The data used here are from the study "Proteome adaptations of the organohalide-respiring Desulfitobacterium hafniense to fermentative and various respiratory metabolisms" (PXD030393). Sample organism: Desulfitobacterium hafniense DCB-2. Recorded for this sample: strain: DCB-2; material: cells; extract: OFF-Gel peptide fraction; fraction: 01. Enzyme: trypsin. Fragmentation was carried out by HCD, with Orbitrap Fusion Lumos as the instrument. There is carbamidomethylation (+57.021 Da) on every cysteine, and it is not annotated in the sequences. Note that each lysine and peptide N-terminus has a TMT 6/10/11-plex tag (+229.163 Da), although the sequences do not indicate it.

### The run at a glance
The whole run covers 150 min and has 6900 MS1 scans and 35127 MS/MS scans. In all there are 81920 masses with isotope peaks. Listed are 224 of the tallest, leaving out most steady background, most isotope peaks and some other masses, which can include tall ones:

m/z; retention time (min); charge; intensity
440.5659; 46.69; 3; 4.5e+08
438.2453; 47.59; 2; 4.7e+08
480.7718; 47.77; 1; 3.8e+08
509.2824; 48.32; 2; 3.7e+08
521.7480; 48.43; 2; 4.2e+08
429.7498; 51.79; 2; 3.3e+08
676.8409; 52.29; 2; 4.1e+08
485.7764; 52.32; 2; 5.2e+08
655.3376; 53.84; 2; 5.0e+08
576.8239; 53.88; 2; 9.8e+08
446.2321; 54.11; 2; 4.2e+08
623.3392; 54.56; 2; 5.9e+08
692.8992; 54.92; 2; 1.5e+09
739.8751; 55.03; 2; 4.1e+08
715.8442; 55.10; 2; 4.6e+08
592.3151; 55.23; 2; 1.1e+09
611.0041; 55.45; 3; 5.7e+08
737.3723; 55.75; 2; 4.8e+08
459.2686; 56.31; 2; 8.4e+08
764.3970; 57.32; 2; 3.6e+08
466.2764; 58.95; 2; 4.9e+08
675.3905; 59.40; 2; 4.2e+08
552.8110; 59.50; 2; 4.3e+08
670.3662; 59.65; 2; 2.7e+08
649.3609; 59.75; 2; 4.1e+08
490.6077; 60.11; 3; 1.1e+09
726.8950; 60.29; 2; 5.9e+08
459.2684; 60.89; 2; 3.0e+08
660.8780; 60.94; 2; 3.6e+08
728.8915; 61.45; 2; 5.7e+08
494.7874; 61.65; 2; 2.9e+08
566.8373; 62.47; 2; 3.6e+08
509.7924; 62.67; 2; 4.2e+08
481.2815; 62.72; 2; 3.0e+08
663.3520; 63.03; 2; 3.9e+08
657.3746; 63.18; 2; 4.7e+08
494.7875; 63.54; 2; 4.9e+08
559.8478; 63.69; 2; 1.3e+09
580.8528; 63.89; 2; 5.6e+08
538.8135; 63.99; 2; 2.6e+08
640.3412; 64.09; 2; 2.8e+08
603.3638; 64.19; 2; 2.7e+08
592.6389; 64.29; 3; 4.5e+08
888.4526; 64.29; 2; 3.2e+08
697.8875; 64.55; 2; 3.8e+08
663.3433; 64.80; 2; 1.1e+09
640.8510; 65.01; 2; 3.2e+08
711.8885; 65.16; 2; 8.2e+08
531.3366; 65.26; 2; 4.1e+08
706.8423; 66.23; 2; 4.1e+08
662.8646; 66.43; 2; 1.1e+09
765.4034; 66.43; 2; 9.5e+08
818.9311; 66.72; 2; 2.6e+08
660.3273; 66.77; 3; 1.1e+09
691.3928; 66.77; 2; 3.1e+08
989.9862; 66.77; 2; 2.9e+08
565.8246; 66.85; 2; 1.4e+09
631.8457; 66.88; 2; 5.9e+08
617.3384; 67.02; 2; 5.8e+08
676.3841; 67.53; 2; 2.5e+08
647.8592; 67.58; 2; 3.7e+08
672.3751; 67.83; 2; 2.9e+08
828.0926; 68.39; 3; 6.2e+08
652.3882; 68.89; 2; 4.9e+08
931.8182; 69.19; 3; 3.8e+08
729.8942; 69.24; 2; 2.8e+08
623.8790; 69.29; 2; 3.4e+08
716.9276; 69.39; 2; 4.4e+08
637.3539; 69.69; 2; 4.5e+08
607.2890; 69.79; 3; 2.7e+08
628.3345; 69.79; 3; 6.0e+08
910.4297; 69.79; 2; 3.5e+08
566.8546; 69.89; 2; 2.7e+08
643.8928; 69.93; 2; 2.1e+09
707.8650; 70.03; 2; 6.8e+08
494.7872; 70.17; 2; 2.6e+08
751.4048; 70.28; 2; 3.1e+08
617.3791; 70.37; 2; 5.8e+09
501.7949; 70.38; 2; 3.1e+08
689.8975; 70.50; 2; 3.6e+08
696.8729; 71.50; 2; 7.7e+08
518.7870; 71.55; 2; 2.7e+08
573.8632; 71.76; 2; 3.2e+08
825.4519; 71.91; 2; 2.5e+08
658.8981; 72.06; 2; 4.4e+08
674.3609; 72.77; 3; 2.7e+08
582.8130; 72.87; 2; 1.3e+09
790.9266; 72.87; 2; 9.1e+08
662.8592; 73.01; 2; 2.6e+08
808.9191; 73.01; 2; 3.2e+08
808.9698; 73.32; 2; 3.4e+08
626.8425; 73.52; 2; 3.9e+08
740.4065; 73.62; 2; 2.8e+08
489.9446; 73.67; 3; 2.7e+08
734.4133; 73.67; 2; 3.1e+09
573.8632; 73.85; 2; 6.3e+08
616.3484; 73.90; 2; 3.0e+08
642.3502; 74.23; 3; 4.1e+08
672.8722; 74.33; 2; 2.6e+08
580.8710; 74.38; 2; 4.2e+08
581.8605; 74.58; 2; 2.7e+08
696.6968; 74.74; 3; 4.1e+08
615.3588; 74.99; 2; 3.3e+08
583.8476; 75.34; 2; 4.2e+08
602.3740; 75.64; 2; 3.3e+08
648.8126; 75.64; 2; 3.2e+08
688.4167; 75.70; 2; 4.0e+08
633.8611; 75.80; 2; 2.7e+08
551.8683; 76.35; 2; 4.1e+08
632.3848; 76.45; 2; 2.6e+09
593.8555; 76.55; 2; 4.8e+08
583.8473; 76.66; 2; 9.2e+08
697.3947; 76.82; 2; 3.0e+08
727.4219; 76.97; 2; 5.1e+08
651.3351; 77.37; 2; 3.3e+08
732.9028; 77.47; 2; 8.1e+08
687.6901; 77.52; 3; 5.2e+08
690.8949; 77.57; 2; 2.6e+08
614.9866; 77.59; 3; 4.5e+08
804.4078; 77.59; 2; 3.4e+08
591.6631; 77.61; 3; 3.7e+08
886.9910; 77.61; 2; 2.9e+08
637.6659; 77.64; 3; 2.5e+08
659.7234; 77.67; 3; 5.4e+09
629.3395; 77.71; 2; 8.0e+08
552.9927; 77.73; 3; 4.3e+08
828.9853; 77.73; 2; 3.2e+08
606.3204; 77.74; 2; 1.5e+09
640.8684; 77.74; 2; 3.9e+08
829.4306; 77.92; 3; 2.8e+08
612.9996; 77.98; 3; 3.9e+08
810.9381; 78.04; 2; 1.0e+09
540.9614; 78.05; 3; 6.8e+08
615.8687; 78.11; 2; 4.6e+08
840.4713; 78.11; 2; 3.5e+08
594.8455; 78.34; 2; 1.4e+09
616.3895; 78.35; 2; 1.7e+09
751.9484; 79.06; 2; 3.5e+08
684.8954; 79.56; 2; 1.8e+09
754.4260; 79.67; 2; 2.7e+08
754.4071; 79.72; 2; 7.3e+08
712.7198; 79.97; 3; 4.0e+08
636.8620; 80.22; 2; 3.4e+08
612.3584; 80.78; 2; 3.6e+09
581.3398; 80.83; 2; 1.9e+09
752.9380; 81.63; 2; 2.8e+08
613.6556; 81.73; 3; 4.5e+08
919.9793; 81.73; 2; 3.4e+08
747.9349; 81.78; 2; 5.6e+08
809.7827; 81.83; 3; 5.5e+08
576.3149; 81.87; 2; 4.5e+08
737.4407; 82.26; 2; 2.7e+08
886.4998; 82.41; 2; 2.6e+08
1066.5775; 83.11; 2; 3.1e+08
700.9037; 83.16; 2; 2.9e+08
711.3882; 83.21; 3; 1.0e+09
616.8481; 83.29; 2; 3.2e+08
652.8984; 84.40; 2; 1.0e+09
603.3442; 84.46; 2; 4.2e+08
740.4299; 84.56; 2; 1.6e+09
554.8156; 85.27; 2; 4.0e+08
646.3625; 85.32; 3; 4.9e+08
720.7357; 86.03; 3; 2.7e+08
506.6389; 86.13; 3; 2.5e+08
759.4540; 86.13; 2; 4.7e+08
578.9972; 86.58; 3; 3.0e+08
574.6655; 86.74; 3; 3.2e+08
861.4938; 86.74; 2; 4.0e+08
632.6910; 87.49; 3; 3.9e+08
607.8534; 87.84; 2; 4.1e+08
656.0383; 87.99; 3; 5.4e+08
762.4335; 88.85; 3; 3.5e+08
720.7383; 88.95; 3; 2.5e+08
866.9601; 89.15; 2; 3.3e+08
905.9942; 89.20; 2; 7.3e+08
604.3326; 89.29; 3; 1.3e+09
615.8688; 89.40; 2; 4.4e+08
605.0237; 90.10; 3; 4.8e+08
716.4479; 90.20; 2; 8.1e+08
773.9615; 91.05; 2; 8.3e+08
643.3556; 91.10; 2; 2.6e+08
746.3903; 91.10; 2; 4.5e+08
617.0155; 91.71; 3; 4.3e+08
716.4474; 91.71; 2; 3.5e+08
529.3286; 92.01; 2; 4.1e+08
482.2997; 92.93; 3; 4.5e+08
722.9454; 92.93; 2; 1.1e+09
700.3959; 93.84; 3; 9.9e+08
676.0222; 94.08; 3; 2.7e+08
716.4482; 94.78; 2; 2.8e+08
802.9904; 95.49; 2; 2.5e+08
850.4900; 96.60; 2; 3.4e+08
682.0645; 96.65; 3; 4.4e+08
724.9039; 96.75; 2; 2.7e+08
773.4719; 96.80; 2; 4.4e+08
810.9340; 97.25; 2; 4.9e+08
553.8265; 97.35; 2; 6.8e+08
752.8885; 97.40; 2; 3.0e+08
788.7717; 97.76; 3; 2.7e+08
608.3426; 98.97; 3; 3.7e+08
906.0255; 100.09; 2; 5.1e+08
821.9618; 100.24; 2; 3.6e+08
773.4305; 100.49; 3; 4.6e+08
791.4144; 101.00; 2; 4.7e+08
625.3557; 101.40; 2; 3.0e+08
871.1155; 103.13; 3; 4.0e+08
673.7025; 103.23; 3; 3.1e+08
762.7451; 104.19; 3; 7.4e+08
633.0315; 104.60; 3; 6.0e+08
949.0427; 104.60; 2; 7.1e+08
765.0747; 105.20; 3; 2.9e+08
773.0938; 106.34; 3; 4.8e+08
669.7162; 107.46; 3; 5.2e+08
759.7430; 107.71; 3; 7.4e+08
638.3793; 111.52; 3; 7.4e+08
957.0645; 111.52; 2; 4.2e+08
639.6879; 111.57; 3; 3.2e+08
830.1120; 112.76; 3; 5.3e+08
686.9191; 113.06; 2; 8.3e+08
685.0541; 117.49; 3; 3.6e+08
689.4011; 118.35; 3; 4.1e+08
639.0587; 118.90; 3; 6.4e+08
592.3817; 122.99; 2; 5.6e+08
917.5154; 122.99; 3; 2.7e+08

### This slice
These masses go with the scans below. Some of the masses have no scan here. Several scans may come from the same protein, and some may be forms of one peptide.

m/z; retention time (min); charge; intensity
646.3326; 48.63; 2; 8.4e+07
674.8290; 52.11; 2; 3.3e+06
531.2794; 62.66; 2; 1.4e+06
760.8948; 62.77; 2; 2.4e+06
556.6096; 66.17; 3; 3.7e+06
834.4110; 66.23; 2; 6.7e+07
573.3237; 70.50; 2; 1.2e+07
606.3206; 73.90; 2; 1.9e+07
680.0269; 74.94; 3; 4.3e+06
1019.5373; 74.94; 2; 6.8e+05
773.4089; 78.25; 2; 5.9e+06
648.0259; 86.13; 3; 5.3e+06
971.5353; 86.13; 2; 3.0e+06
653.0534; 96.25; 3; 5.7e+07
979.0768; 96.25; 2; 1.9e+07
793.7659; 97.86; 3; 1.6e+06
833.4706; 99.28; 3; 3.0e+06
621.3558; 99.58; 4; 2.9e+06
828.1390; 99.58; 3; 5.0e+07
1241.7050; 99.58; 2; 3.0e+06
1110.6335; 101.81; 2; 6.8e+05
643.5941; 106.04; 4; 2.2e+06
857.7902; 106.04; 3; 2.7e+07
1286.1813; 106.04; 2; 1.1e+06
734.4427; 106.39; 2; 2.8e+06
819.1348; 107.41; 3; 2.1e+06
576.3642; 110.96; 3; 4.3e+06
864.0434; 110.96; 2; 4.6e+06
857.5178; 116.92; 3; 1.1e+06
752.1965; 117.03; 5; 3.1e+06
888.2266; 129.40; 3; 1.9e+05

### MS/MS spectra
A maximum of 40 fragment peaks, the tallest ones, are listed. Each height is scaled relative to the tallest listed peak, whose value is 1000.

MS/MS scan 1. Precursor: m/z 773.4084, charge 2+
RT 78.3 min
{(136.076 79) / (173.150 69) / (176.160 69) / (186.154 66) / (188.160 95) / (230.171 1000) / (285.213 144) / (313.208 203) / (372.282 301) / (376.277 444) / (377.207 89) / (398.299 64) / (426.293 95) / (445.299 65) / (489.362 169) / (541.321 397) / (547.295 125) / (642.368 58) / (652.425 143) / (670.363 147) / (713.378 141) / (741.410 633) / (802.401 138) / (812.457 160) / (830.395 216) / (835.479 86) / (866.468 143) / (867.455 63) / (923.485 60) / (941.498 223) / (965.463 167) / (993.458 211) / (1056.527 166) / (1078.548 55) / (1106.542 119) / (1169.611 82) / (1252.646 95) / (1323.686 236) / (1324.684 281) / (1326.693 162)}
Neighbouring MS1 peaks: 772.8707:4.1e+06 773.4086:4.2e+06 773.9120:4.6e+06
Interpreted peaks: 376.277 (y1), 489.362 (y2), 652.425 (y3), 812.457 (y4), 941.498 (y5), 1056.527 (y6), 1169.611 (y7), 377.207 (b1), 923.485 (y5-H2O), 426.293 (b2-CH4SO), 541.321 (b3-CH4SO), 670.363 (b4-CH4SO), 830.395 (b5-CH4SO), 993.458 (b6-CH4SO), 1106.542 (b7-CH4SO), 741.410 (parent-CH4SO++), 136.076 (Y immonium), 230.171 (cleaved tag)
Peptide matches: {"M(ox)IDECYLK": 0.99}

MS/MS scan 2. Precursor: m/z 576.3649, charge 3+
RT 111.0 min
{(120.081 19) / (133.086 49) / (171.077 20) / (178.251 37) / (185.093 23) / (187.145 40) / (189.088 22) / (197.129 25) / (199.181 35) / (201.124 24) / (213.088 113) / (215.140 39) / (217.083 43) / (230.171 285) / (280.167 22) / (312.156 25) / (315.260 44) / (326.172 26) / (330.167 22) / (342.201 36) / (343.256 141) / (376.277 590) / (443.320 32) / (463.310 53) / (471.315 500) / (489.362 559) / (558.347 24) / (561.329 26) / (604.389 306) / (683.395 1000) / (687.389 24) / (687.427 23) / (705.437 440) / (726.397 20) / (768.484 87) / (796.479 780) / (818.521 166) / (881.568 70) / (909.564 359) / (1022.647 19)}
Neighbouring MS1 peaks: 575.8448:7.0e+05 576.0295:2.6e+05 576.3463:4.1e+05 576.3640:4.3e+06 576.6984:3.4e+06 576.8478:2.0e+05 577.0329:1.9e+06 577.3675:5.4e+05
Interpreted peaks: 376.277 (y1), 489.362 (y2), 604.389 (y3), 705.437 (y4), 818.521 (y5), 343.256 (b1), 471.315 (b2), 683.395 (b4), 796.479 (b5), 909.564 (b6), 1022.647 (b7), 687.427 (y4-H2O), 315.260 (a1), 443.320 (a2), 768.484 (a5), 881.568 (a6), 185.093 (int(PD-CO)), 187.145 (int(IT-CO)), 189.088 (int(TD-CO)), 197.129 (int(IT-H2O)), 213.088 (int(PD)), 215.140 (int(IT)), 217.083 (int(TD)), 312.156 (int(ITD-H2O)), 326.172 (int(PDL)), 330.167 (int(ITD)), 342.201 (int(DLI)), 230.171 (cleaved tag)
Peptide matches: {"LQPDLIITDIK": 0.99}

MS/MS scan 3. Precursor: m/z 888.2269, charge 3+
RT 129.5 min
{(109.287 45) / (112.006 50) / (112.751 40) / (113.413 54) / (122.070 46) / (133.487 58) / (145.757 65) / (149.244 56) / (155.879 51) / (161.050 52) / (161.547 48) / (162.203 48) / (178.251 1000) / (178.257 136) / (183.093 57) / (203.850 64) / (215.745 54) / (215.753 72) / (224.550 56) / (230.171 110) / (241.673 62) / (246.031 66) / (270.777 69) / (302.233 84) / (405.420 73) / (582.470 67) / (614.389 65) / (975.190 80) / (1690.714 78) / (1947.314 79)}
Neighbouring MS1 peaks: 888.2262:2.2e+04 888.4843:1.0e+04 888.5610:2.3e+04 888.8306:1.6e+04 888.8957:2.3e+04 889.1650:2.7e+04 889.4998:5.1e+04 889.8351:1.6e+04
Interpreted peaks: none made
Peptide matches: unidentified

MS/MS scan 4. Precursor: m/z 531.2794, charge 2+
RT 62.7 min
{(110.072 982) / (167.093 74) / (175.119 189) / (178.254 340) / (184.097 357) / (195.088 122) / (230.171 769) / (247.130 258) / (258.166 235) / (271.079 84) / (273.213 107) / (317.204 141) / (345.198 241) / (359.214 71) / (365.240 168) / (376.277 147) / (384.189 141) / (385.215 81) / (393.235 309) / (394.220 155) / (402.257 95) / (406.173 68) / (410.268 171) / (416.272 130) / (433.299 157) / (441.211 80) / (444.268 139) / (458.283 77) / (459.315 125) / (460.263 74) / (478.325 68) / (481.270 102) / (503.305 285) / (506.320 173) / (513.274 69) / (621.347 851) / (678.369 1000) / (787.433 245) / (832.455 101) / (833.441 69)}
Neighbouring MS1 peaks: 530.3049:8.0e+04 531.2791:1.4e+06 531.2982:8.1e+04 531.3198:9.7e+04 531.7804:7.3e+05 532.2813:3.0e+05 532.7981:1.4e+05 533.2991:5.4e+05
Interpreted peaks: none made
Peptide matches: no peptide assigned

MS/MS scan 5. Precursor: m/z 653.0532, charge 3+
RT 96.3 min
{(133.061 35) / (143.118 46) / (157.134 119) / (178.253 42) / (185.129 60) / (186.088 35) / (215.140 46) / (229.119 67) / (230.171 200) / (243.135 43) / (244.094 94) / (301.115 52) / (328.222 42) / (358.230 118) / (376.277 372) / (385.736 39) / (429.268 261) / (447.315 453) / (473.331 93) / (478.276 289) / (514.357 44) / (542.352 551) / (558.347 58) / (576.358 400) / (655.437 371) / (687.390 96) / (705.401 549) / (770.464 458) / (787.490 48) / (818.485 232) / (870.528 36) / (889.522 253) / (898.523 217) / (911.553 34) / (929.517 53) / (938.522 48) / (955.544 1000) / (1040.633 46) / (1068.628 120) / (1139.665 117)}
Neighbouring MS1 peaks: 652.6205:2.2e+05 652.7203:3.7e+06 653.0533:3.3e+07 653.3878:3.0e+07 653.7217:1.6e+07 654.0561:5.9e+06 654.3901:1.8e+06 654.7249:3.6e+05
Interpreted peaks: 376.277 (y1), 447.315 (y2), 576.358 (y3), 705.401 (y4), 818.485 (y5), 889.522 (y6), 358.230 (b1), 429.268 (b2), 542.352 (b3), 655.437 (b4), 770.464 (b5), 898.523 (b6), 955.544 (b7), 1068.628 (b8), 1139.665 (b9), 558.347 (y3-H2O), 687.390 (y4-H2O), 938.522 (b7-NH3), 514.357 (a3), 870.528 (a6), 1040.633 (a8), 157.134 (int(AL-CO)), 185.129 (int(AL)), 186.088 (int(QG)), 215.140 (int(IE-CO)), 229.119 (int(LD)), 243.135 (int(IE)), 244.094 (int(DQ)), 301.115 (int(DQG)), 230.171 (cleaved tag)
Peptide matches: {"QALLDQGIAIEEAK": 0.99}

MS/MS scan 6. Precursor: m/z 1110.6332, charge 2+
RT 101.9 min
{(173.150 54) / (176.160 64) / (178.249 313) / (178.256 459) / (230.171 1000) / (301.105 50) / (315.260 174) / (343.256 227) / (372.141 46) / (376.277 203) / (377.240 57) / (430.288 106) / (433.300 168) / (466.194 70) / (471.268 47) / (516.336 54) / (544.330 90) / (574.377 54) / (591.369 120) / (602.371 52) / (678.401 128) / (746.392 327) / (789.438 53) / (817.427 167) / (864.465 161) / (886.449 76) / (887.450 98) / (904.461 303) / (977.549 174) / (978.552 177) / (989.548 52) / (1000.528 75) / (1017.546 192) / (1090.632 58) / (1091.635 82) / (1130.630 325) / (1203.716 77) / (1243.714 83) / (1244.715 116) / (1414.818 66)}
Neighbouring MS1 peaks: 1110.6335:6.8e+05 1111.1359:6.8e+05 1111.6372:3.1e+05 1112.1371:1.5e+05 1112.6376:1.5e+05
Interpreted peaks: 376.277 (y1), 433.300 (y2), 591.369 (y4), 678.401 (y5), 864.465 (y7), 977.549 (y8), 1090.632 (y9), 1203.716 (y10), 343.256 (b1), 430.288 (b2), 544.330 (b3), 746.392 (b5), 817.427 (b6), 904.461 (b7), 1017.546 (b8), 1130.630 (b9), 1243.714 (b10), 789.438 (y6-H2O), 886.449 (b7-H2O), 1000.528 (b8-NH3), 315.260 (a1), 516.336 (a3), 989.548 (a8), 230.171 (cleaved tag), 978.552 (y8 M+1), 1244.715 (b10 M+1)
Peptide matches: {"ISNSDASILILGESGTGK": 0.99}

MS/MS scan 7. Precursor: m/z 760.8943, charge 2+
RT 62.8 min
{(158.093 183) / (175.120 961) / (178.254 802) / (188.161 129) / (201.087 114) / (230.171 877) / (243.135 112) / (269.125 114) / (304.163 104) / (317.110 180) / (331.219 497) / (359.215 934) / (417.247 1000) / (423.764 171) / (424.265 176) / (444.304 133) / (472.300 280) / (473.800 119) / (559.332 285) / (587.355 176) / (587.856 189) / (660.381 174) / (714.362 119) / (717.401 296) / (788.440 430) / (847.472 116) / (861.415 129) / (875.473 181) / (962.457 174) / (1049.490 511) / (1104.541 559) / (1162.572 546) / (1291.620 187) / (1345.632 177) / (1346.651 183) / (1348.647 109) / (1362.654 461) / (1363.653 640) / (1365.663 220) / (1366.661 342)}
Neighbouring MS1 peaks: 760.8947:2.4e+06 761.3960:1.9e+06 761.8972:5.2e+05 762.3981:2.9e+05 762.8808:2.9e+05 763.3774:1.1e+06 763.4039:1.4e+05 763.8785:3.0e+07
Interpreted peaks: 175.120 (y1), 304.163 (y2), 417.247 (y3), 861.415 (y8), 962.457 (y9), 1049.490 (y10), 1162.572 (y11), 359.215 (b1), 472.300 (b2), 559.332 (b3), 660.381 (b4), 717.401 (b5), 788.440 (b6), 875.473 (b7), 1104.541 (b9), 158.093 (y1-NH3), 331.219 (a1), 444.304 (a2), 847.472 (a7), 243.135 (int(LE)), 317.110 (int(SND)), 230.171 (cleaved tag)
Peptide matches: {"EISTGASNDLER": 0.99}

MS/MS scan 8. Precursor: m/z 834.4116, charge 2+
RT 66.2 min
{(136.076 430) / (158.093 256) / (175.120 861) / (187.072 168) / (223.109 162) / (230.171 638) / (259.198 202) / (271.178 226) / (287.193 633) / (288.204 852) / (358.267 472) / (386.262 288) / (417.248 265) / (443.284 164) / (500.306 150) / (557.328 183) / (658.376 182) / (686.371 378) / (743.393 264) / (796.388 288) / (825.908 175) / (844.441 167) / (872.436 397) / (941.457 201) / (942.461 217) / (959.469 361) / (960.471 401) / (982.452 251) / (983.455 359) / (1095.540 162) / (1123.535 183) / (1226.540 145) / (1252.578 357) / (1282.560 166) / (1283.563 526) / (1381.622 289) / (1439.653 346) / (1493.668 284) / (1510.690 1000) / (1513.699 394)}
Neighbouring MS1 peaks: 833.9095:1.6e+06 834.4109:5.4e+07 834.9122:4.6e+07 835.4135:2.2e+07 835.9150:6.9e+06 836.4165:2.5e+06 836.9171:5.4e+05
Interpreted peaks: 175.120 (y1), 288.204 (y2), 417.248 (y3), 796.388 (y6), 982.452 (y8), 1282.560 (y12), 1381.622 (y13), 287.193 (b1), 386.262 (b2), 443.284 (b3), 500.306 (b4), 557.328 (b5), 686.371 (b6), 743.393 (b7), 872.436 (b8), 959.469 (b9), 158.093 (y1-NH3), 271.178 (y2-NH3), 941.457 (b9-H2O), 259.198 (a1), 358.267 (a2), 658.376 (a6), 844.441 (a8), 187.072 (int(GE)), 136.076 (Y immonium), 230.171 (cleaved tag), 942.461 (b9-H2O M+1), 960.471 (b9 M+1)
Peptide matches: {"GVGGGEGESYEELR": 0.99}

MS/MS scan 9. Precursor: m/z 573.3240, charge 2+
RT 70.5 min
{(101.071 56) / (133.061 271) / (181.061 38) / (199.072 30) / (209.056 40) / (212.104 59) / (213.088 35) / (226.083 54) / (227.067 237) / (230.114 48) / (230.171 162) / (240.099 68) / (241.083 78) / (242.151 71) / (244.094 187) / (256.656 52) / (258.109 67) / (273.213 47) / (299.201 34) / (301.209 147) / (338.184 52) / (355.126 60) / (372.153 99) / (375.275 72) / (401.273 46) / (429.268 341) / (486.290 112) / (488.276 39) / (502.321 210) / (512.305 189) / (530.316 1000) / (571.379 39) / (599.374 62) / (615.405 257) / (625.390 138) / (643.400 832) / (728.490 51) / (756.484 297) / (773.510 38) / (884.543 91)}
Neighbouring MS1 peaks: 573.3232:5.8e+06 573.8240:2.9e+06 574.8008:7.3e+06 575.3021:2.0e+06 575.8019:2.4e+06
Interpreted peaks: 133.061 (y1), 301.209 (b1), 429.268 (b2), 530.316 (b3), 643.400 (b4), 756.484 (b5), 884.543 (b6), 244.094 (y2-H2O), 372.153 (y3-H2O), 512.305 (b3-H2O), 625.390 (b4-H2O), 273.213 (a1), 401.273 (a2), 502.321 (a3), 615.405 (a4), 728.490 (a5), 212.104 (int(QT-H2O)), 230.114 (int(QT)), 240.099 (int(QE-H2O)), 242.151 (int(IQ)), 258.109 (int(QE)), 101.071 (Q immonium), 230.171 (cleaved tag)
Peptide matches: {"AQTIIQEN": 0.99}

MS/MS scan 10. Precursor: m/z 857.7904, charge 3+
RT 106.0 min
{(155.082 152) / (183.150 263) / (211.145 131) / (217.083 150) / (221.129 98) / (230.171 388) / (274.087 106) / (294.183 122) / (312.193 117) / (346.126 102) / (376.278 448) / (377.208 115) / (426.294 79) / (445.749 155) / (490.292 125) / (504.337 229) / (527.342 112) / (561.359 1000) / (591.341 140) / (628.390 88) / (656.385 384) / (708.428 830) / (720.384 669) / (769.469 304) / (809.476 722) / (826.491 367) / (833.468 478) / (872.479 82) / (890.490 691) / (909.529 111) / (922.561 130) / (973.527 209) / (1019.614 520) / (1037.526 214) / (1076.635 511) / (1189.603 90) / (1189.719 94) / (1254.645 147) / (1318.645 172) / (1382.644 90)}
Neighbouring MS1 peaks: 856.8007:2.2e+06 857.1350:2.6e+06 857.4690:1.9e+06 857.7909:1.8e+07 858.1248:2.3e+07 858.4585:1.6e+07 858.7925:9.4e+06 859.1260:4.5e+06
Interpreted peaks: 376.278 (y1), 504.337 (y2), 561.359 (y3), 708.428 (y4), 809.476 (y5), 922.561 (y6), 1019.614 (y7), 1076.635 (y8), 1189.719 (y9), 377.208 (b1), 490.292 (b2), 591.341 (b3), 720.384 (b4), 833.468 (b5), 890.490 (b6), 1037.526 (b7), 1382.644 (b10), 426.294 (b2-CH4SO), 527.342 (b3-CH4SO), 656.385 (b4-CH4SO), 769.469 (b5-CH4SO), 826.491 (b6-CH4SO), 872.479 (b6-H2O), 973.527 (b7-CH4SO), 1189.603 (b9-CH4SO), 1318.645 (b10-CH4SO), 155.082 (int(GP)), 183.150 (int(PL-CO)), 211.145 (int(PL)), 217.083 (int(SE)), 294.183 (int(PLT-H2O)), 312.193 (int(PLT)), 346.126 (int(SEE)), 230.171 (cleaved tag)
Peptide matches: {"M(ox)ITELGM(ox)SEELGPLTFGQK": 0.99}

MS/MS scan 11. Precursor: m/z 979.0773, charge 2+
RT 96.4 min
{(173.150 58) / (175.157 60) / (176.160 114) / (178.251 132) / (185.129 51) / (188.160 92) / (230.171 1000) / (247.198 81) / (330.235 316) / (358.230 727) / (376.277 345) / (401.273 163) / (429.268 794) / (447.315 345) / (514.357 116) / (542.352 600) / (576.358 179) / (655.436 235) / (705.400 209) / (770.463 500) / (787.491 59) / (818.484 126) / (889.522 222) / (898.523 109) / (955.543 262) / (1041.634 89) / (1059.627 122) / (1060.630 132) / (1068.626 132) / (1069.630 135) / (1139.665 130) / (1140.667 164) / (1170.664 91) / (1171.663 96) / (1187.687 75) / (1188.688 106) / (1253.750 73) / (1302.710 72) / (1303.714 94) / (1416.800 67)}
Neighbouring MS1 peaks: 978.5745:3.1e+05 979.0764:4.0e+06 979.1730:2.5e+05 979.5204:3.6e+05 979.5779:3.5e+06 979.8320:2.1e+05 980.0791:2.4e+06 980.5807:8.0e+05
Same neutral mass as scan 5, in a different charge state and at about the same time. Recurring here: scan 5's b8, b9, y1, y2, y3, y4, y5 and y6.
Interpreted peaks: 376.277 (y1), 447.315 (y2), 576.358 (y3), 705.400 (y4), 818.484 (y5), 889.522 (y6), 1059.627 (y8), 1187.687 (y9), 1302.710 (y10), 358.230 (b1), 429.268 (b2), 542.352 (b3), 655.436 (b4), 770.463 (b5), 898.523 (b6), 955.543 (b7), 1068.626 (b8), 1139.665 (b9), 1170.664 (y9-NH3), 330.235 (a1), 401.273 (a2), 514.357 (a3), 185.129 (int(AL)), 230.171 (cleaved tag), 1060.630 (y8 M+1), 1069.630 (b8 M+1), 1140.667 (b9 M+1), 1171.663 (y9-NH3 M+1), 1188.688 (y9 M+1), 1303.714 (y10 M+1)
Peptide matches: {"QALLDQGIAIEEAK": 0.99}

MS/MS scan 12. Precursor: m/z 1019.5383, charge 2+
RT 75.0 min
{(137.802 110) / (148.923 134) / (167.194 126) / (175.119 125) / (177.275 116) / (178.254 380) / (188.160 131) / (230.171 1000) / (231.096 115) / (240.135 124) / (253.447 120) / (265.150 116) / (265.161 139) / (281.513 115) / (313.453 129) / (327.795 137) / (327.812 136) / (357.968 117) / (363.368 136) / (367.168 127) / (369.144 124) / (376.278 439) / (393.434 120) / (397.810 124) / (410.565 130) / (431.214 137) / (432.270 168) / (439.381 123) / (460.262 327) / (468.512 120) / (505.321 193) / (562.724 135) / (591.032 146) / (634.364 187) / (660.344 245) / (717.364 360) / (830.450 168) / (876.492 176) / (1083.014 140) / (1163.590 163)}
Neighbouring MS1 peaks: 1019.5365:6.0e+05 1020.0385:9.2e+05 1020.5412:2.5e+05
Interpreted peaks: 376.278 (y1), 505.321 (y2), 634.364 (y3), 876.492 (y5), 460.262 (b2), 660.344 (b4), 717.364 (b5), 830.450 (b6), 432.270 (a2), 431.214 (int(STLE)), 230.171 (cleaved tag)
Peptide matches: {"TEAEGLSGSTLEEEK": 0.99}

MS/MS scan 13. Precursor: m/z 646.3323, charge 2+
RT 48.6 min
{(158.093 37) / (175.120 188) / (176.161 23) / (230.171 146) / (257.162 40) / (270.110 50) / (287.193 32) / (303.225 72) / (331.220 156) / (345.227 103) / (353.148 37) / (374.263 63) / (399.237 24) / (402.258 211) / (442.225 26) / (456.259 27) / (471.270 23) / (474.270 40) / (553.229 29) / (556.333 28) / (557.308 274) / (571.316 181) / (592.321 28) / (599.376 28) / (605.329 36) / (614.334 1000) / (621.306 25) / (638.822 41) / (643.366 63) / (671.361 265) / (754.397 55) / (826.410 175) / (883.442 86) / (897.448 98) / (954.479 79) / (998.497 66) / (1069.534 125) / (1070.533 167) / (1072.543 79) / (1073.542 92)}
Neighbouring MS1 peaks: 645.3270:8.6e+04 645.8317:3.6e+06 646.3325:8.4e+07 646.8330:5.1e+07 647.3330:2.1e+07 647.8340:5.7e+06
Interpreted peaks: 175.120 (y1), 345.227 (y3), 474.270 (y4), 621.306 (y5), 331.220 (b1), 402.258 (b2), 556.333 (b4), 671.361 (b5), 158.093 (y1-NH3), 257.162 (y2-NH3), 456.259 (y4-H2O), 557.308 (y5-CH4SO), 826.410 (y8-CH4SO), 897.448 (y9-CH4SO), 754.397 (b6-CH4SO), 883.442 (b7-CH4SO), 954.479 (b8-CH4SO), 303.225 (a1), 374.263 (a2), 643.366 (a5), 614.334 (parent-CH4SO++), 270.110 (int(PGD)), 230.171 (cleaved tag)
Peptide matches: {"TAPGDM(ox)EAVR": 0.99}

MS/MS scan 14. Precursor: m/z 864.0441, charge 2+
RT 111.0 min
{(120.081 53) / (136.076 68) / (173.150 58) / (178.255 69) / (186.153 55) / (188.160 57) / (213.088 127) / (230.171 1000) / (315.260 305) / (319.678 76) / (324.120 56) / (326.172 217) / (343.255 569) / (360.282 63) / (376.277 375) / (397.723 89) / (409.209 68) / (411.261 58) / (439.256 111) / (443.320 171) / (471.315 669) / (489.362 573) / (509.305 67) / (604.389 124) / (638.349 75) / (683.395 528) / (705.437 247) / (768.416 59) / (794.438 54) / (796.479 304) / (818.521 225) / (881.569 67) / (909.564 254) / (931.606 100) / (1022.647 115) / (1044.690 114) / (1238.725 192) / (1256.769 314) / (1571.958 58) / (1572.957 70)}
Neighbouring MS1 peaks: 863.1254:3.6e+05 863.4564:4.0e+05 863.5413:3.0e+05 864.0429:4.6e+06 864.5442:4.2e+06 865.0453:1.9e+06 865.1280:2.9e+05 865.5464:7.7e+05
The same neutral mass as scan 2, at another charge and at about the same time. Recurring here: scan 2's b5, b6, b7, y1, y2, y3, y4 and y5.
Interpreted peaks: 376.277 (y1), 489.362 (y2), 604.389 (y3), 705.437 (y4), 818.521 (y5), 931.606 (y6), 1044.690 (y7), 1256.769 (y9), 343.255 (b1), 471.315 (b2), 683.395 (b4), 796.479 (b5), 909.564 (b6), 1022.647 (b7), 1238.725 (b9), 315.260 (a1), 443.320 (a2), 881.569 (a6), 213.088 (int(PD)), 326.172 (int(PDL)), 439.256 (int(PDLI)), 230.171 (cleaved tag)
Peptide matches: {"LQPDLIITDIK": 0.99}

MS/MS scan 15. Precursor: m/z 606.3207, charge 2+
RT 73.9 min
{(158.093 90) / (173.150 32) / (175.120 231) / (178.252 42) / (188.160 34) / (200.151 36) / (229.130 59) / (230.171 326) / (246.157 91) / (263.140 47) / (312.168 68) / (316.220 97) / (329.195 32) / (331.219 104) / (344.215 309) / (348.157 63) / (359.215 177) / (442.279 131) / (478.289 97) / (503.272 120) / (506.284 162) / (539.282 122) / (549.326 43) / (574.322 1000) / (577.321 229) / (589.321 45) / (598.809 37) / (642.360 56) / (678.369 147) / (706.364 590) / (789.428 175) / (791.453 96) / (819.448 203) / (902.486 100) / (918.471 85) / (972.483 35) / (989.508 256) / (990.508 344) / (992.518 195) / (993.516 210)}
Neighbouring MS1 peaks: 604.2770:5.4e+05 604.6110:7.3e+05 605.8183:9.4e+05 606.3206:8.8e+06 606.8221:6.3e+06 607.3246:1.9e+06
Interpreted peaks: 175.120 (y1), 246.157 (y2), 359.215 (b1), 506.284 (b2), 577.321 (b3), 706.364 (b4), 819.448 (b5), 158.093 (y1-NH3), 229.130 (y2-NH3), 329.195 (y3-CH4SO), 442.279 (y4-CH4SO), 642.360 (y6-CH4SO), 789.428 (y7-CH4SO), 902.486 (b6-CH4SO), 331.219 (a1), 478.289 (a2), 549.326 (a3), 678.369 (a4), 791.453 (a5), 574.322 (parent-CH4SO++), 348.157 (int(FAE)), 230.171 (cleaved tag)
Peptide matches: {"EFAELM(ox)AR": 0.99}

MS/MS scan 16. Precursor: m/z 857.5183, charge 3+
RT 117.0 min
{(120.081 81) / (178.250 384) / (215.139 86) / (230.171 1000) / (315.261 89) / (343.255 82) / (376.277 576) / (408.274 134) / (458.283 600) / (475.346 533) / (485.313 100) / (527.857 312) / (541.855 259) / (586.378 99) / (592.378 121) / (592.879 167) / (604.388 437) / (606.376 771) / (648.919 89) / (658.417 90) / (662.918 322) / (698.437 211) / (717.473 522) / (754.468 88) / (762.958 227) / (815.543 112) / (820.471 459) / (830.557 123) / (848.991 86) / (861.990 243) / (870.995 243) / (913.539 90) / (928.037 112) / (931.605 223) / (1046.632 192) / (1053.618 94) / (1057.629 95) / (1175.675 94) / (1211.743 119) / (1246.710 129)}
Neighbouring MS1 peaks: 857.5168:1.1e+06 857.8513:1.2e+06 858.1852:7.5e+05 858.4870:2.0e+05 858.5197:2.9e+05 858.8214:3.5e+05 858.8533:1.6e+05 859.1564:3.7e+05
Interpreted peaks: 376.277 (y1), 475.346 (y2), 604.388 (y3), 717.473 (y4), 830.557 (y5), 931.605 (y6), 1046.632 (y7), 1175.675 (y8), 1246.710 (y9), 343.255 (b1), 458.283 (b2), 815.543 (b3), 408.274 (b3++), 485.313 (b5++), 541.855 (b6++), 1211.743 (b7), 606.376 (b7++), 662.918 (b8++), 698.437 (b9++), 762.958 (b10++), 820.471 (b11++), 870.995 (b12++), 586.378 (y3-H2O), 861.990 (b12-H2O++), 315.261 (a1), 215.139 (int(TL)), 230.171 (cleaved tag)
Peptide matches: {"LDKPGLELAEDTLLEVK": 0.99}

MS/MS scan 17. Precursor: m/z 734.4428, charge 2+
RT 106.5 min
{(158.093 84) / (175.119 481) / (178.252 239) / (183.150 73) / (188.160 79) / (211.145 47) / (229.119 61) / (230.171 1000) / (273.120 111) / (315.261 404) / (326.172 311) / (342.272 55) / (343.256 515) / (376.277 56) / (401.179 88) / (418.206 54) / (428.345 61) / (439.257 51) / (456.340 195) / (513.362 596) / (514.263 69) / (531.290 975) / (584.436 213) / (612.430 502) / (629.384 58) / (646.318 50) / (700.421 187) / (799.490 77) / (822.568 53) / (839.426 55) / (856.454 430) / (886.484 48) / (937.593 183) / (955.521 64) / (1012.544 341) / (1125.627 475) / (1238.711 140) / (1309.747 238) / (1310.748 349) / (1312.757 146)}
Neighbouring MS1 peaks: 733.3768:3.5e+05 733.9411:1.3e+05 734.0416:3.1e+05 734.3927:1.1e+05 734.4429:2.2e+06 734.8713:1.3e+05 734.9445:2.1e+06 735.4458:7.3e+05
Interpreted peaks: 175.119 (y1), 418.206 (y4), 531.290 (y5), 646.318 (y6), 856.454 (y8), 955.521 (y9), 1012.544 (y10), 1125.627 (y11), 343.256 (b1), 456.340 (b2), 513.362 (b3), 612.430 (b4), 822.568 (b6), 937.593 (b7), 158.093 (y1-NH3), 273.120 (y2-NH3), 401.179 (y4-NH3), 514.263 (y5-NH3), 839.426 (y8-NH3), 315.261 (a1), 428.345 (a2), 584.436 (a4), 183.150 (int(PI-CO)), 211.145 (int(PI)), 229.119 (int(ID)), 326.172 (int(PID)), 439.257 (int(PIDL)), 230.171 (cleaved tag)
Peptide matches: {"IIGVPIDLGADR": 0.99}

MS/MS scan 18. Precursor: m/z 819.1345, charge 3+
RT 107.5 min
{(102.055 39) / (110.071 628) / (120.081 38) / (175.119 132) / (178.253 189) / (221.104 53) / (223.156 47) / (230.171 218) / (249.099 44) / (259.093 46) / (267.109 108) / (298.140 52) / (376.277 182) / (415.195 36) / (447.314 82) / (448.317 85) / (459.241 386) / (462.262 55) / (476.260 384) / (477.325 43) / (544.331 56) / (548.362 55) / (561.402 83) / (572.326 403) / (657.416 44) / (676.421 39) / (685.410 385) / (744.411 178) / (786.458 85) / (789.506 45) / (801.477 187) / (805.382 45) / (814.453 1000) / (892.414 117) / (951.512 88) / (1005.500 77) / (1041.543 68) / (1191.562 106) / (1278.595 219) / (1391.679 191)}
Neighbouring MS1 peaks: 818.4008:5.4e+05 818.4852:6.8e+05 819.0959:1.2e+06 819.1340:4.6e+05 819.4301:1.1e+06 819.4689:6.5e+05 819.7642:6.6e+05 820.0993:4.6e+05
Interpreted peaks: 376.277 (y1), 477.325 (y2), 548.362 (y3), 676.421 (y4), 789.506 (y5), 544.331 (b4), 744.411 (b6), 1041.543 (b9), 102.055 (E immonium), 230.171 (cleaved tag)
Peptide matches: {"AVGSAEPAEIDGLNILQATK": 0.90}

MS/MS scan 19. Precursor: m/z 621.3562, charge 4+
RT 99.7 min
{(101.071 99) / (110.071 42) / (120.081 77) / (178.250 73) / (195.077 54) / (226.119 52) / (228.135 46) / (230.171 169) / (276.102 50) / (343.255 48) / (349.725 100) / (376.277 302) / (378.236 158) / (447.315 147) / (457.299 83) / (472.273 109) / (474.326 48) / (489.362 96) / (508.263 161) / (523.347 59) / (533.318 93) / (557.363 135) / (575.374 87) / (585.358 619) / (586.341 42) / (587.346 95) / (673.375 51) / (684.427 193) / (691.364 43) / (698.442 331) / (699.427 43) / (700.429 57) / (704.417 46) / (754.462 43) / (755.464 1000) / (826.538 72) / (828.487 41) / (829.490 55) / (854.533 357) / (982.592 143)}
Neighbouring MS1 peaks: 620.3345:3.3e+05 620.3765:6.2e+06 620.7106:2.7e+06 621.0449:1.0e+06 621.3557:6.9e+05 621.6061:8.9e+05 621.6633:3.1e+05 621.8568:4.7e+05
Interpreted peaks: 376.277 (y1), 447.315 (y2), 575.374 (y3), 704.417 (y4), 343.255 (b1), 457.299 (b2), 585.358 (b3), 684.427 (b4), 557.363 (a3), 101.071 (Q immonium), 230.171 (cleaved tag)
Peptide matches: {"INQVPQNTIEIADLEQAK": 0.90}

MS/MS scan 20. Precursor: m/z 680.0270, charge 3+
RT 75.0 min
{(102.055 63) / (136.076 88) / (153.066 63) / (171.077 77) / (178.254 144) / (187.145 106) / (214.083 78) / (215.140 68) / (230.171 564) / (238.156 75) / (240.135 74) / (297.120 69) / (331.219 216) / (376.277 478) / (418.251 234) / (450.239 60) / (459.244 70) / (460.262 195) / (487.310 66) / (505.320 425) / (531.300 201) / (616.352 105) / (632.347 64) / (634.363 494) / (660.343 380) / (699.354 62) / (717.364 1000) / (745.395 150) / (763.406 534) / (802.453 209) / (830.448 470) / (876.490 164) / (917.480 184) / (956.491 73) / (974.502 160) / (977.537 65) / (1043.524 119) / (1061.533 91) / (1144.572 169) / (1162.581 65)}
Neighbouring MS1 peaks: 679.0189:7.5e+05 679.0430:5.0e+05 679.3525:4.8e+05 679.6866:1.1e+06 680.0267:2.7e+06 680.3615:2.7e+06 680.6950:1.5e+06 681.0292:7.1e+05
Same neutral mass as scan 12, at another charge and at about the same time. The peaks in common include scan 12's b2, b4, b5, b6, y1, y2, y3 and y5.
Interpreted peaks: 376.277 (y1), 505.320 (y2), 634.363 (y3), 763.406 (y4), 876.490 (y5), 977.537 (y6), 331.219 (b1), 460.262 (b2), 531.300 (b3), 660.343 (b4), 717.364 (b5), 830.448 (b6), 917.480 (b7), 974.502 (b8), 1061.533 (b9), 1162.581 (b10), 487.310 (y2-H2O), 616.352 (y3-H2O), 745.395 (y4-H2O), 699.354 (b5-H2O), 956.491 (b8-H2O), 1043.524 (b9-H2O), 1144.572 (b10-H2O), 632.347 (a4), 802.453 (a6), 187.145 (int(TL-CO)), 215.140 (int(TL)), 102.055 (E immonium), 230.171 (cleaved tag)
Peptide matches: {"TEAEGLSGSTLEEEK": 0.99}

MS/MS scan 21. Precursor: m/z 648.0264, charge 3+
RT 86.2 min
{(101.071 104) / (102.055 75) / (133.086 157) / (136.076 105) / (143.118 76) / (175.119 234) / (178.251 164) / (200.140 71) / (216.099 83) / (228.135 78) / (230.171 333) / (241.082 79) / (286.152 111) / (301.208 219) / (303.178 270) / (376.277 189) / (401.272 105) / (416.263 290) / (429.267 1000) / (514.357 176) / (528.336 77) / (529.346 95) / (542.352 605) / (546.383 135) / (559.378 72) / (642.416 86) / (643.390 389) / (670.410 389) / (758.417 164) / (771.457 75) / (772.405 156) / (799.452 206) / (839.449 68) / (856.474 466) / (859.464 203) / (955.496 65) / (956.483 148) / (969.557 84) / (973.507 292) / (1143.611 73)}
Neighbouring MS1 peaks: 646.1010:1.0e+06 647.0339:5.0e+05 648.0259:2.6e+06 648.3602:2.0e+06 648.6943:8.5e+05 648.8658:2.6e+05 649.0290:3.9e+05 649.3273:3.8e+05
Interpreted peaks: 175.119 (y1), 303.178 (y3), 416.263 (y4), 529.346 (y5), 643.390 (y6), 758.417 (y7), 859.464 (y8), 973.507 (y9), 1143.611 (y11), 301.208 (b1), 429.267 (b2), 542.352 (b3), 670.410 (b4), 799.452 (b5), 856.474 (b6), 969.557 (b7), 286.152 (y3-NH3), 955.496 (y9-H2O), 956.483 (y9-NH3), 839.449 (b6-NH3), 401.272 (a2), 514.357 (a3), 642.416 (a4), 771.457 (a5), 200.140 (int(LN-CO)), 216.099 (int(NT)), 228.135 (int(LN)), 101.071 (Q immonium), 102.055 (E immonium), 230.171 (cleaved tag)
Peptide matches: {"AQLQEGLNTDNIIGAR": 0.99}

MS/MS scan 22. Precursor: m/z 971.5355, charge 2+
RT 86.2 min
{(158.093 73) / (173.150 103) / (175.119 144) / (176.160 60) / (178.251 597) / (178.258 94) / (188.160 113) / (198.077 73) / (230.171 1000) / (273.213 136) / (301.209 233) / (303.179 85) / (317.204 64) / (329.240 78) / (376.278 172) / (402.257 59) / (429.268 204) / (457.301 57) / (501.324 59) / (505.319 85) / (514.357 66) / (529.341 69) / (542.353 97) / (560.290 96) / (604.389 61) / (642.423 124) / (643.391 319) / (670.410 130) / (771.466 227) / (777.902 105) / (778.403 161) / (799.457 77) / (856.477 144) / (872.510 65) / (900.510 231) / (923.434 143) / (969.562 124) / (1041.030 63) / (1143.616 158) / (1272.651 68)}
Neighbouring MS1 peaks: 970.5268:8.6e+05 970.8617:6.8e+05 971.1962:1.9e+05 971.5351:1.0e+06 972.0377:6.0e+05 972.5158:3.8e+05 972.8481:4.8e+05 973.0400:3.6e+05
Same neutral mass as scan 21, in a different charge state and at about the same time. The peaks in common include that scan's b4, b5, b6, b7, y1, y3, y6 and y11.
Interpreted peaks: 175.119 (y1), 303.179 (y3), 643.391 (y6), 1143.616 (y11), 1272.651 (y12), 301.209 (b1), 429.268 (b2), 542.353 (b3), 670.410 (b4), 799.457 (b5), 856.477 (b6), 969.562 (b7), 158.093 (y1-NH3), 273.213 (a1), 514.357 (a3), 230.171 (cleaved tag)
Peptide matches: {"AQLQEGLNTDNIIGAR": 0.99}

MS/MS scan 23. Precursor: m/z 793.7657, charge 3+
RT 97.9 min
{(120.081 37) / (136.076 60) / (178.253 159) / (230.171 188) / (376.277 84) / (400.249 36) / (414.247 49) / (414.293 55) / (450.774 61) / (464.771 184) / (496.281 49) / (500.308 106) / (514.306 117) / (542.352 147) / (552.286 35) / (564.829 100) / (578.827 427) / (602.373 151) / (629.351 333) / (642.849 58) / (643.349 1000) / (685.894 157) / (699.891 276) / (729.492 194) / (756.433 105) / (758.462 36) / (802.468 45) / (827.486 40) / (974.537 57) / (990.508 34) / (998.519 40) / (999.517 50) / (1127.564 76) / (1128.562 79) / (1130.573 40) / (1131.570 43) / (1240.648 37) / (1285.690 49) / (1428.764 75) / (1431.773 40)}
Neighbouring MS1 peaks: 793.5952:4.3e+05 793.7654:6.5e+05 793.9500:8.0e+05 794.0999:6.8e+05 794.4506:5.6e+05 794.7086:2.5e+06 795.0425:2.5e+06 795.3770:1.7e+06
Interpreted peaks: 376.277 (y1), 602.373 (y3), 414.293 (b2), 758.462 (b6), 974.537 (b8), 827.486 (b7-H2O), 1285.690 (b11-CH4SO), 230.171 (cleaved tag)
Peptide matches: {"AISLSGSEM(ox)VEISDLPEK": 0.90}

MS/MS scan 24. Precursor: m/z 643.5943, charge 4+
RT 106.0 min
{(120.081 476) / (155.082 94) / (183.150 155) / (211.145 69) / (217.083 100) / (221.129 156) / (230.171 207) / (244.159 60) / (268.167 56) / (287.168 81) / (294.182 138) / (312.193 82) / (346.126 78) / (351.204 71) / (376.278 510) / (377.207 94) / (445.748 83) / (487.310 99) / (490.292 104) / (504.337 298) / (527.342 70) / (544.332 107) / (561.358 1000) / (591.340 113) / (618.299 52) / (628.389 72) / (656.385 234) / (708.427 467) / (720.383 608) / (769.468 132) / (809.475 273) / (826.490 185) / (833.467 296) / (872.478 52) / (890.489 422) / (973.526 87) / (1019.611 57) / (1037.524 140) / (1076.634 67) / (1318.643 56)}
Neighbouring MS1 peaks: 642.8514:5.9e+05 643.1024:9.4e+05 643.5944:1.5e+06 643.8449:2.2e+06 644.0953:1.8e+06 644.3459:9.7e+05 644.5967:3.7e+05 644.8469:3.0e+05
The same neutral mass as scan 10, at another charge and at about the same time. Recurring here: that scan's b7, y1, y2, y3, y4, y5, y7 and y8.
Interpreted peaks: 376.278 (y1), 504.337 (y2), 561.358 (y3), 708.427 (y4), 809.475 (y5), 1019.611 (y7), 1076.634 (y8), 377.207 (b1), 490.292 (b2), 591.340 (b3), 720.383 (b4), 833.467 (b5), 890.489 (b6), 1037.524 (b7), 487.310 (y2-NH3), 244.159 (y2-NH3++), 544.332 (y3-NH3), 527.342 (b3-CH4SO), 656.385 (b4-CH4SO), 769.468 (b5-CH4SO), 826.490 (b6-CH4SO), 872.478 (b6-H2O), 973.526 (b7-CH4SO), 1318.643 (b10-CH4SO), 155.082 (int(GP)), 183.150 (int(PL-CO)), 211.145 (int(PL)), 217.083 (int(SE)), 268.167 (int(LGP)), 294.182 (int(PLT-H2O)), 312.193 (int(PLT)), 346.126 (int(SEE)), 120.081 (F immonium), 230.171 (cleaved tag)
Peptide matches: {"M(ox)ITELGM(ox)SEELGPLTFGQK": 0.99}

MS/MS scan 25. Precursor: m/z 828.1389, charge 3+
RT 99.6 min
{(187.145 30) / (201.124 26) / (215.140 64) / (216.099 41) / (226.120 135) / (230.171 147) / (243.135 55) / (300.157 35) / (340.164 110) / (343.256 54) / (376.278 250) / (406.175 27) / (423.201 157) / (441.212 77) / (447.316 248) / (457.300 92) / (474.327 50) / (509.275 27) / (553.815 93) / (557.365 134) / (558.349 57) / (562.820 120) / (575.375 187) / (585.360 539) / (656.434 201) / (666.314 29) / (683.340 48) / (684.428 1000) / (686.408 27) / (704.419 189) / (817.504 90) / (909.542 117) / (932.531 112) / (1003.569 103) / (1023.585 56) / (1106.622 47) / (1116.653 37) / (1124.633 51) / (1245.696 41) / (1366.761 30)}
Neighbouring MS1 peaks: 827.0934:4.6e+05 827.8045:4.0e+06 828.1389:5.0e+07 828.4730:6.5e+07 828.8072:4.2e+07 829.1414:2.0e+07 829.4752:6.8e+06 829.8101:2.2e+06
The same neutral mass as scan 19, at another charge and at about the same time. The peaks in common include that scan's b1, b2, b3, b4, y1, y2, y3 and y4.
Interpreted peaks: 376.278 (y1), 447.316 (y2), 575.375 (y3), 704.419 (y4), 817.504 (y5), 932.531 (y6), 1003.569 (y7), 1116.653 (y8), 1245.696 (y9), 343.256 (b1), 457.300 (b2), 585.360 (b3), 684.428 (b4), 909.542 (b6), 1023.585 (b7), 1124.633 (b8), 1366.761 (b10), 558.349 (y3-NH3), 686.408 (y4-H2O), 1106.622 (b8-H2O), 557.365 (a3), 656.434 (a4), 187.145 (int(TI-CO)), 215.140 (int(TI)), 216.099 (int(NT)), 226.120 (int(PQ)), 243.135 (int(IE)), 300.157 (int(IAD)), 340.164 (int(PQN)), 441.212 (int(PQNT)), 683.340 (int(PQNTIE)), 230.171 (cleaved tag)
Peptide matches: {"INQVPQNTIEIADLEQAK": 0.99}

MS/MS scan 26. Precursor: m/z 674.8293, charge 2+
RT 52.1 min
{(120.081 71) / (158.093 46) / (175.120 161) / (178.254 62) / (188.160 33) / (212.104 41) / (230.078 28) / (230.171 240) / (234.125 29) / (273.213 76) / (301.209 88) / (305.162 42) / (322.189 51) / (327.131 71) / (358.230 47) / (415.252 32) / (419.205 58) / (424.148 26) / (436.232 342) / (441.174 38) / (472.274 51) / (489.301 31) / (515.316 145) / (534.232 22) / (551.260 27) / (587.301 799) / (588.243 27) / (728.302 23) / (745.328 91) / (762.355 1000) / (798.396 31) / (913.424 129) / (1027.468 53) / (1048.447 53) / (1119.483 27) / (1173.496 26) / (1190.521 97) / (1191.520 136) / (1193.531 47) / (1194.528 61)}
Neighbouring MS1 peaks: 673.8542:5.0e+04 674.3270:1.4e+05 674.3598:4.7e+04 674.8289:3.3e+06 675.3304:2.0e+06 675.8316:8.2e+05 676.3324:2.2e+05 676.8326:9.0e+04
Interpreted peaks: 175.120 (y1), 322.189 (y2), 436.232 (y3), 551.260 (y4), 762.355 (y6), 1048.447 (y10), 301.209 (b1), 358.230 (b2), 415.252 (b3), 472.274 (b4), 587.301 (b5), 798.396 (b7), 913.424 (b8), 1027.468 (b9), 158.093 (y1-NH3), 305.162 (y2-NH3), 419.205 (y3-NH3), 534.232 (y4-NH3), 745.328 (y6-NH3), 273.213 (a1), 212.104 (int(PN)), 230.078 (int(NN(deam))), 327.131 (int(DPN)), 441.174 (int(PNN(deam)N)), 588.243 (int(PNN(deam)NF)), 120.081 (F immonium), 230.171 (cleaved tag)
Peptide matches: {"AGGGDPNN(deam)NFR": 0.99}

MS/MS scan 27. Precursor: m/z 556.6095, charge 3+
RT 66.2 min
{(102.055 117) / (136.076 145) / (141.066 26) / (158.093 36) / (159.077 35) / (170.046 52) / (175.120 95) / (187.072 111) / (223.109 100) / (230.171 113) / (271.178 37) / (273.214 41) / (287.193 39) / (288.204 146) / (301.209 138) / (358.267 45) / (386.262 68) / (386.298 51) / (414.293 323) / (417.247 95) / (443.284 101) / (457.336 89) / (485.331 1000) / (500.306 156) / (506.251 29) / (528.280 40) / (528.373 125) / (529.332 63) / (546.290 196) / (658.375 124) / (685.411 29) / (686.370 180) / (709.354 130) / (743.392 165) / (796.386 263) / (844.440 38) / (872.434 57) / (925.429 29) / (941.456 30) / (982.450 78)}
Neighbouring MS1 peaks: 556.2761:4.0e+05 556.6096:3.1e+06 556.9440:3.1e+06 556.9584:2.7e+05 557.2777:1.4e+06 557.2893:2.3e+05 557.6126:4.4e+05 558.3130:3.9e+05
Same neutral mass as scan 8, in a different charge state and at about the same time. Shared peaks include scan 8's b6, b7, b8, y1, y2, y3, y6 and y8.
Interpreted peaks: 175.120 (y1), 288.204 (y2), 417.247 (y3), 546.290 (y4), 709.354 (y5), 796.386 (y6), 925.429 (y7), 982.450 (y8), 287.193 (b1), 386.262 (b2), 443.284 (b3), 500.306 (b4), 686.370 (b6), 743.392 (b7), 872.434 (b8), 158.093 (y1-NH3), 271.178 (y2-NH3), 528.280 (y4-H2O), 941.456 (b9-H2O), 358.267 (a2), 658.375 (a6), 844.440 (a8), 159.077 (int(GE-CO)), 187.072 (int(GE)), 102.055 (E immonium), 136.076 (Y immonium), 230.171 (cleaved tag)
Peptide matches: {"GVGGGEGESYEELR": 0.99}

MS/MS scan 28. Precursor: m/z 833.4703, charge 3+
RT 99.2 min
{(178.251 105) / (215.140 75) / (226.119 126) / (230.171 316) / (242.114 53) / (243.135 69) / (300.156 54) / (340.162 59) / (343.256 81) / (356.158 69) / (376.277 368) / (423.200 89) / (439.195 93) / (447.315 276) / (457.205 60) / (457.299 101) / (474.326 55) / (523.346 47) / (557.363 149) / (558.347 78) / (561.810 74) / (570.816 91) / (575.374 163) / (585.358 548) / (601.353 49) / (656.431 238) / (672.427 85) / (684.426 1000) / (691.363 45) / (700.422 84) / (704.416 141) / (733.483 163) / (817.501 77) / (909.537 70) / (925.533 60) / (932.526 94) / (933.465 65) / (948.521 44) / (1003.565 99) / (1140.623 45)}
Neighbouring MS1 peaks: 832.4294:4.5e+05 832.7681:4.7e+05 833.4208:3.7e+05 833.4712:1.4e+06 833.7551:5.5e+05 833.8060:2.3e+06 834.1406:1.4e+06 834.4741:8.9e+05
Relative to scan 19, this peptide measures about 15.99 Da heavier. Recurring here: scan 19's b1, b2, b3, b4, y1, y2, y3 and y4.
Interpreted peaks: 376.277 (y1), 447.315 (y2), 575.374 (y3), 704.416 (y4), 817.501 (y5), 932.526 (y6), 1003.565 (y7), 343.256 (b1), 457.299 (b2), 585.358 (b3), 684.426 (b4), 925.533 (b6), 1140.623 (b8), 558.347 (y3-NH3), 948.521 (y15-H2O++), 557.363 (a3), 656.431 (a4), 215.140 (int(TI)), 242.114 (int(P(ox)Q)), 243.135 (int(IE)), 300.156 (int(IAD)), 356.158 (int(P(ox)QN)), 457.205 (int(P(ox)QNT)), 230.171 (cleaved tag)
Peptide matches: {"INQVP(ox)QNTIEIADLEQAK": 0.70, "something else": 0.30}

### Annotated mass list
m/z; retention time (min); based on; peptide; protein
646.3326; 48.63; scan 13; TAPGDM(ox)EAVR; Dhaf_3629
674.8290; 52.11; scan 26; AGGGDPNN(deam)NFR; Dhaf_3629
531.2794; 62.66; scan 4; unlabelled; -
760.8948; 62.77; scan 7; EISTGASNDLER; ftsH
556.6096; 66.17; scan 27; GVGGGEGESYEELR; Dhaf_3629
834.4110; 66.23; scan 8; GVGGGEGESYEELR; Dhaf_3629
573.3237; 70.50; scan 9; AQTIIQEN; ftsH
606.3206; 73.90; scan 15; EFAELM(ox)AR; ftsH
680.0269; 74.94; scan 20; TEAEGLSGSTLEEEK; ftsH
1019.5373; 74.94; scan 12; TEAEGLSGSTLEEEK; ftsH
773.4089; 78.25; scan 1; M(ox)IDECYLK; ftsH
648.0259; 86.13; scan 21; AQLQEGLNTDNIIGAR; Stage 0 sporulation protein A homolog (B8FZI3)
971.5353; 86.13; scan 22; AQLQEGLNTDNIIGAR; Stage 0 sporulation protein A homolog (B8FZI3)
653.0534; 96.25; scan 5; QALLDQGIAIEEAK; Dhaf_3629
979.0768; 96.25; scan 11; QALLDQGIAIEEAK; Dhaf_3629
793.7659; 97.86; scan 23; AISLSGSEM(ox)VEISDLPEK; Stage 0 sporulation protein A homolog (B8FZI3)
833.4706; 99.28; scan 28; INQVP(ox)QNTIEIADLEQAK (uncertain); Dhaf_3629, if the peptide is right
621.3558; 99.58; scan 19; INQVPQNTIEIADLEQAK; Dhaf_3629
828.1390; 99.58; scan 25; INQVPQNTIEIADLEQAK; Dhaf_3629
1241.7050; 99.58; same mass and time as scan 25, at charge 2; INQVPQNTIEIADLEQAK; Dhaf_3629
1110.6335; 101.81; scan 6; ISNSDASILILGESGTGK; Stage 0 sporulation protein A homolog (B8FZI3)
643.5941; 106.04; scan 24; M(ox)ITELGM(ox)SEELGPLTFGQK; ftsH
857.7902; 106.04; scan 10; M(ox)ITELGM(ox)SEELGPLTFGQK; ftsH
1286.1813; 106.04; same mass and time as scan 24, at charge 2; M(ox)ITELGM(ox)SEELGPLTFGQK; ftsH
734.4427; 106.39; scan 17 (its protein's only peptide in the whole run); IIGVPIDLGADR; Arginase (B8FW33) (rests on one peptide)
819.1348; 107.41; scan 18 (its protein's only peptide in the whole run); AVGSAEPAEIDGLNILQATK; rnhB (rests on one peptide)
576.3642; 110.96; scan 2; LQPDLIITDIK; Stage 0 sporulation protein A homolog (B8FZI3)
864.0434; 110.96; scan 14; LQPDLIITDIK; Stage 0 sporulation protein A homolog (B8FZI3)
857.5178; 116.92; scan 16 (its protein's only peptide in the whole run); LDKPGLELAEDTLLEVK; Hemolysin A (B8FQ44) (rests on one peptide)
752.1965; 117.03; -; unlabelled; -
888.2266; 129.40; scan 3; unlabelled; -

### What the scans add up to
- Scans 1, 7, 9, 10, 12, 15, 20 and 24: 6 peptides of ATP-dependent zinc metalloprotease FtsH (ftsH, B8FZD0). These scans cover residues 487-498, 506-524, 555-570, 591-598 and 639-653 of its 657 residues.
- Scans 2, 6, 14, 21, 22 and 23: 4 peptides of Stage 0 sporulation protein A homolog (Dhaf_0198, B8FZI3). These scans cover residues 47-57, 134-149, 162-179 and 372-389 of its 461 residues.
- Scans 5, 8, 11, 13, 19, 25, 26 and 27: 5 peptides of Probable transcriptional regulatory protein Dhaf_3629 (Dhaf_3629, B8FQV9). These scans cover residues 38-48, 73-86 and 177-218 of its 252 residues. Scan 28 may belong here too.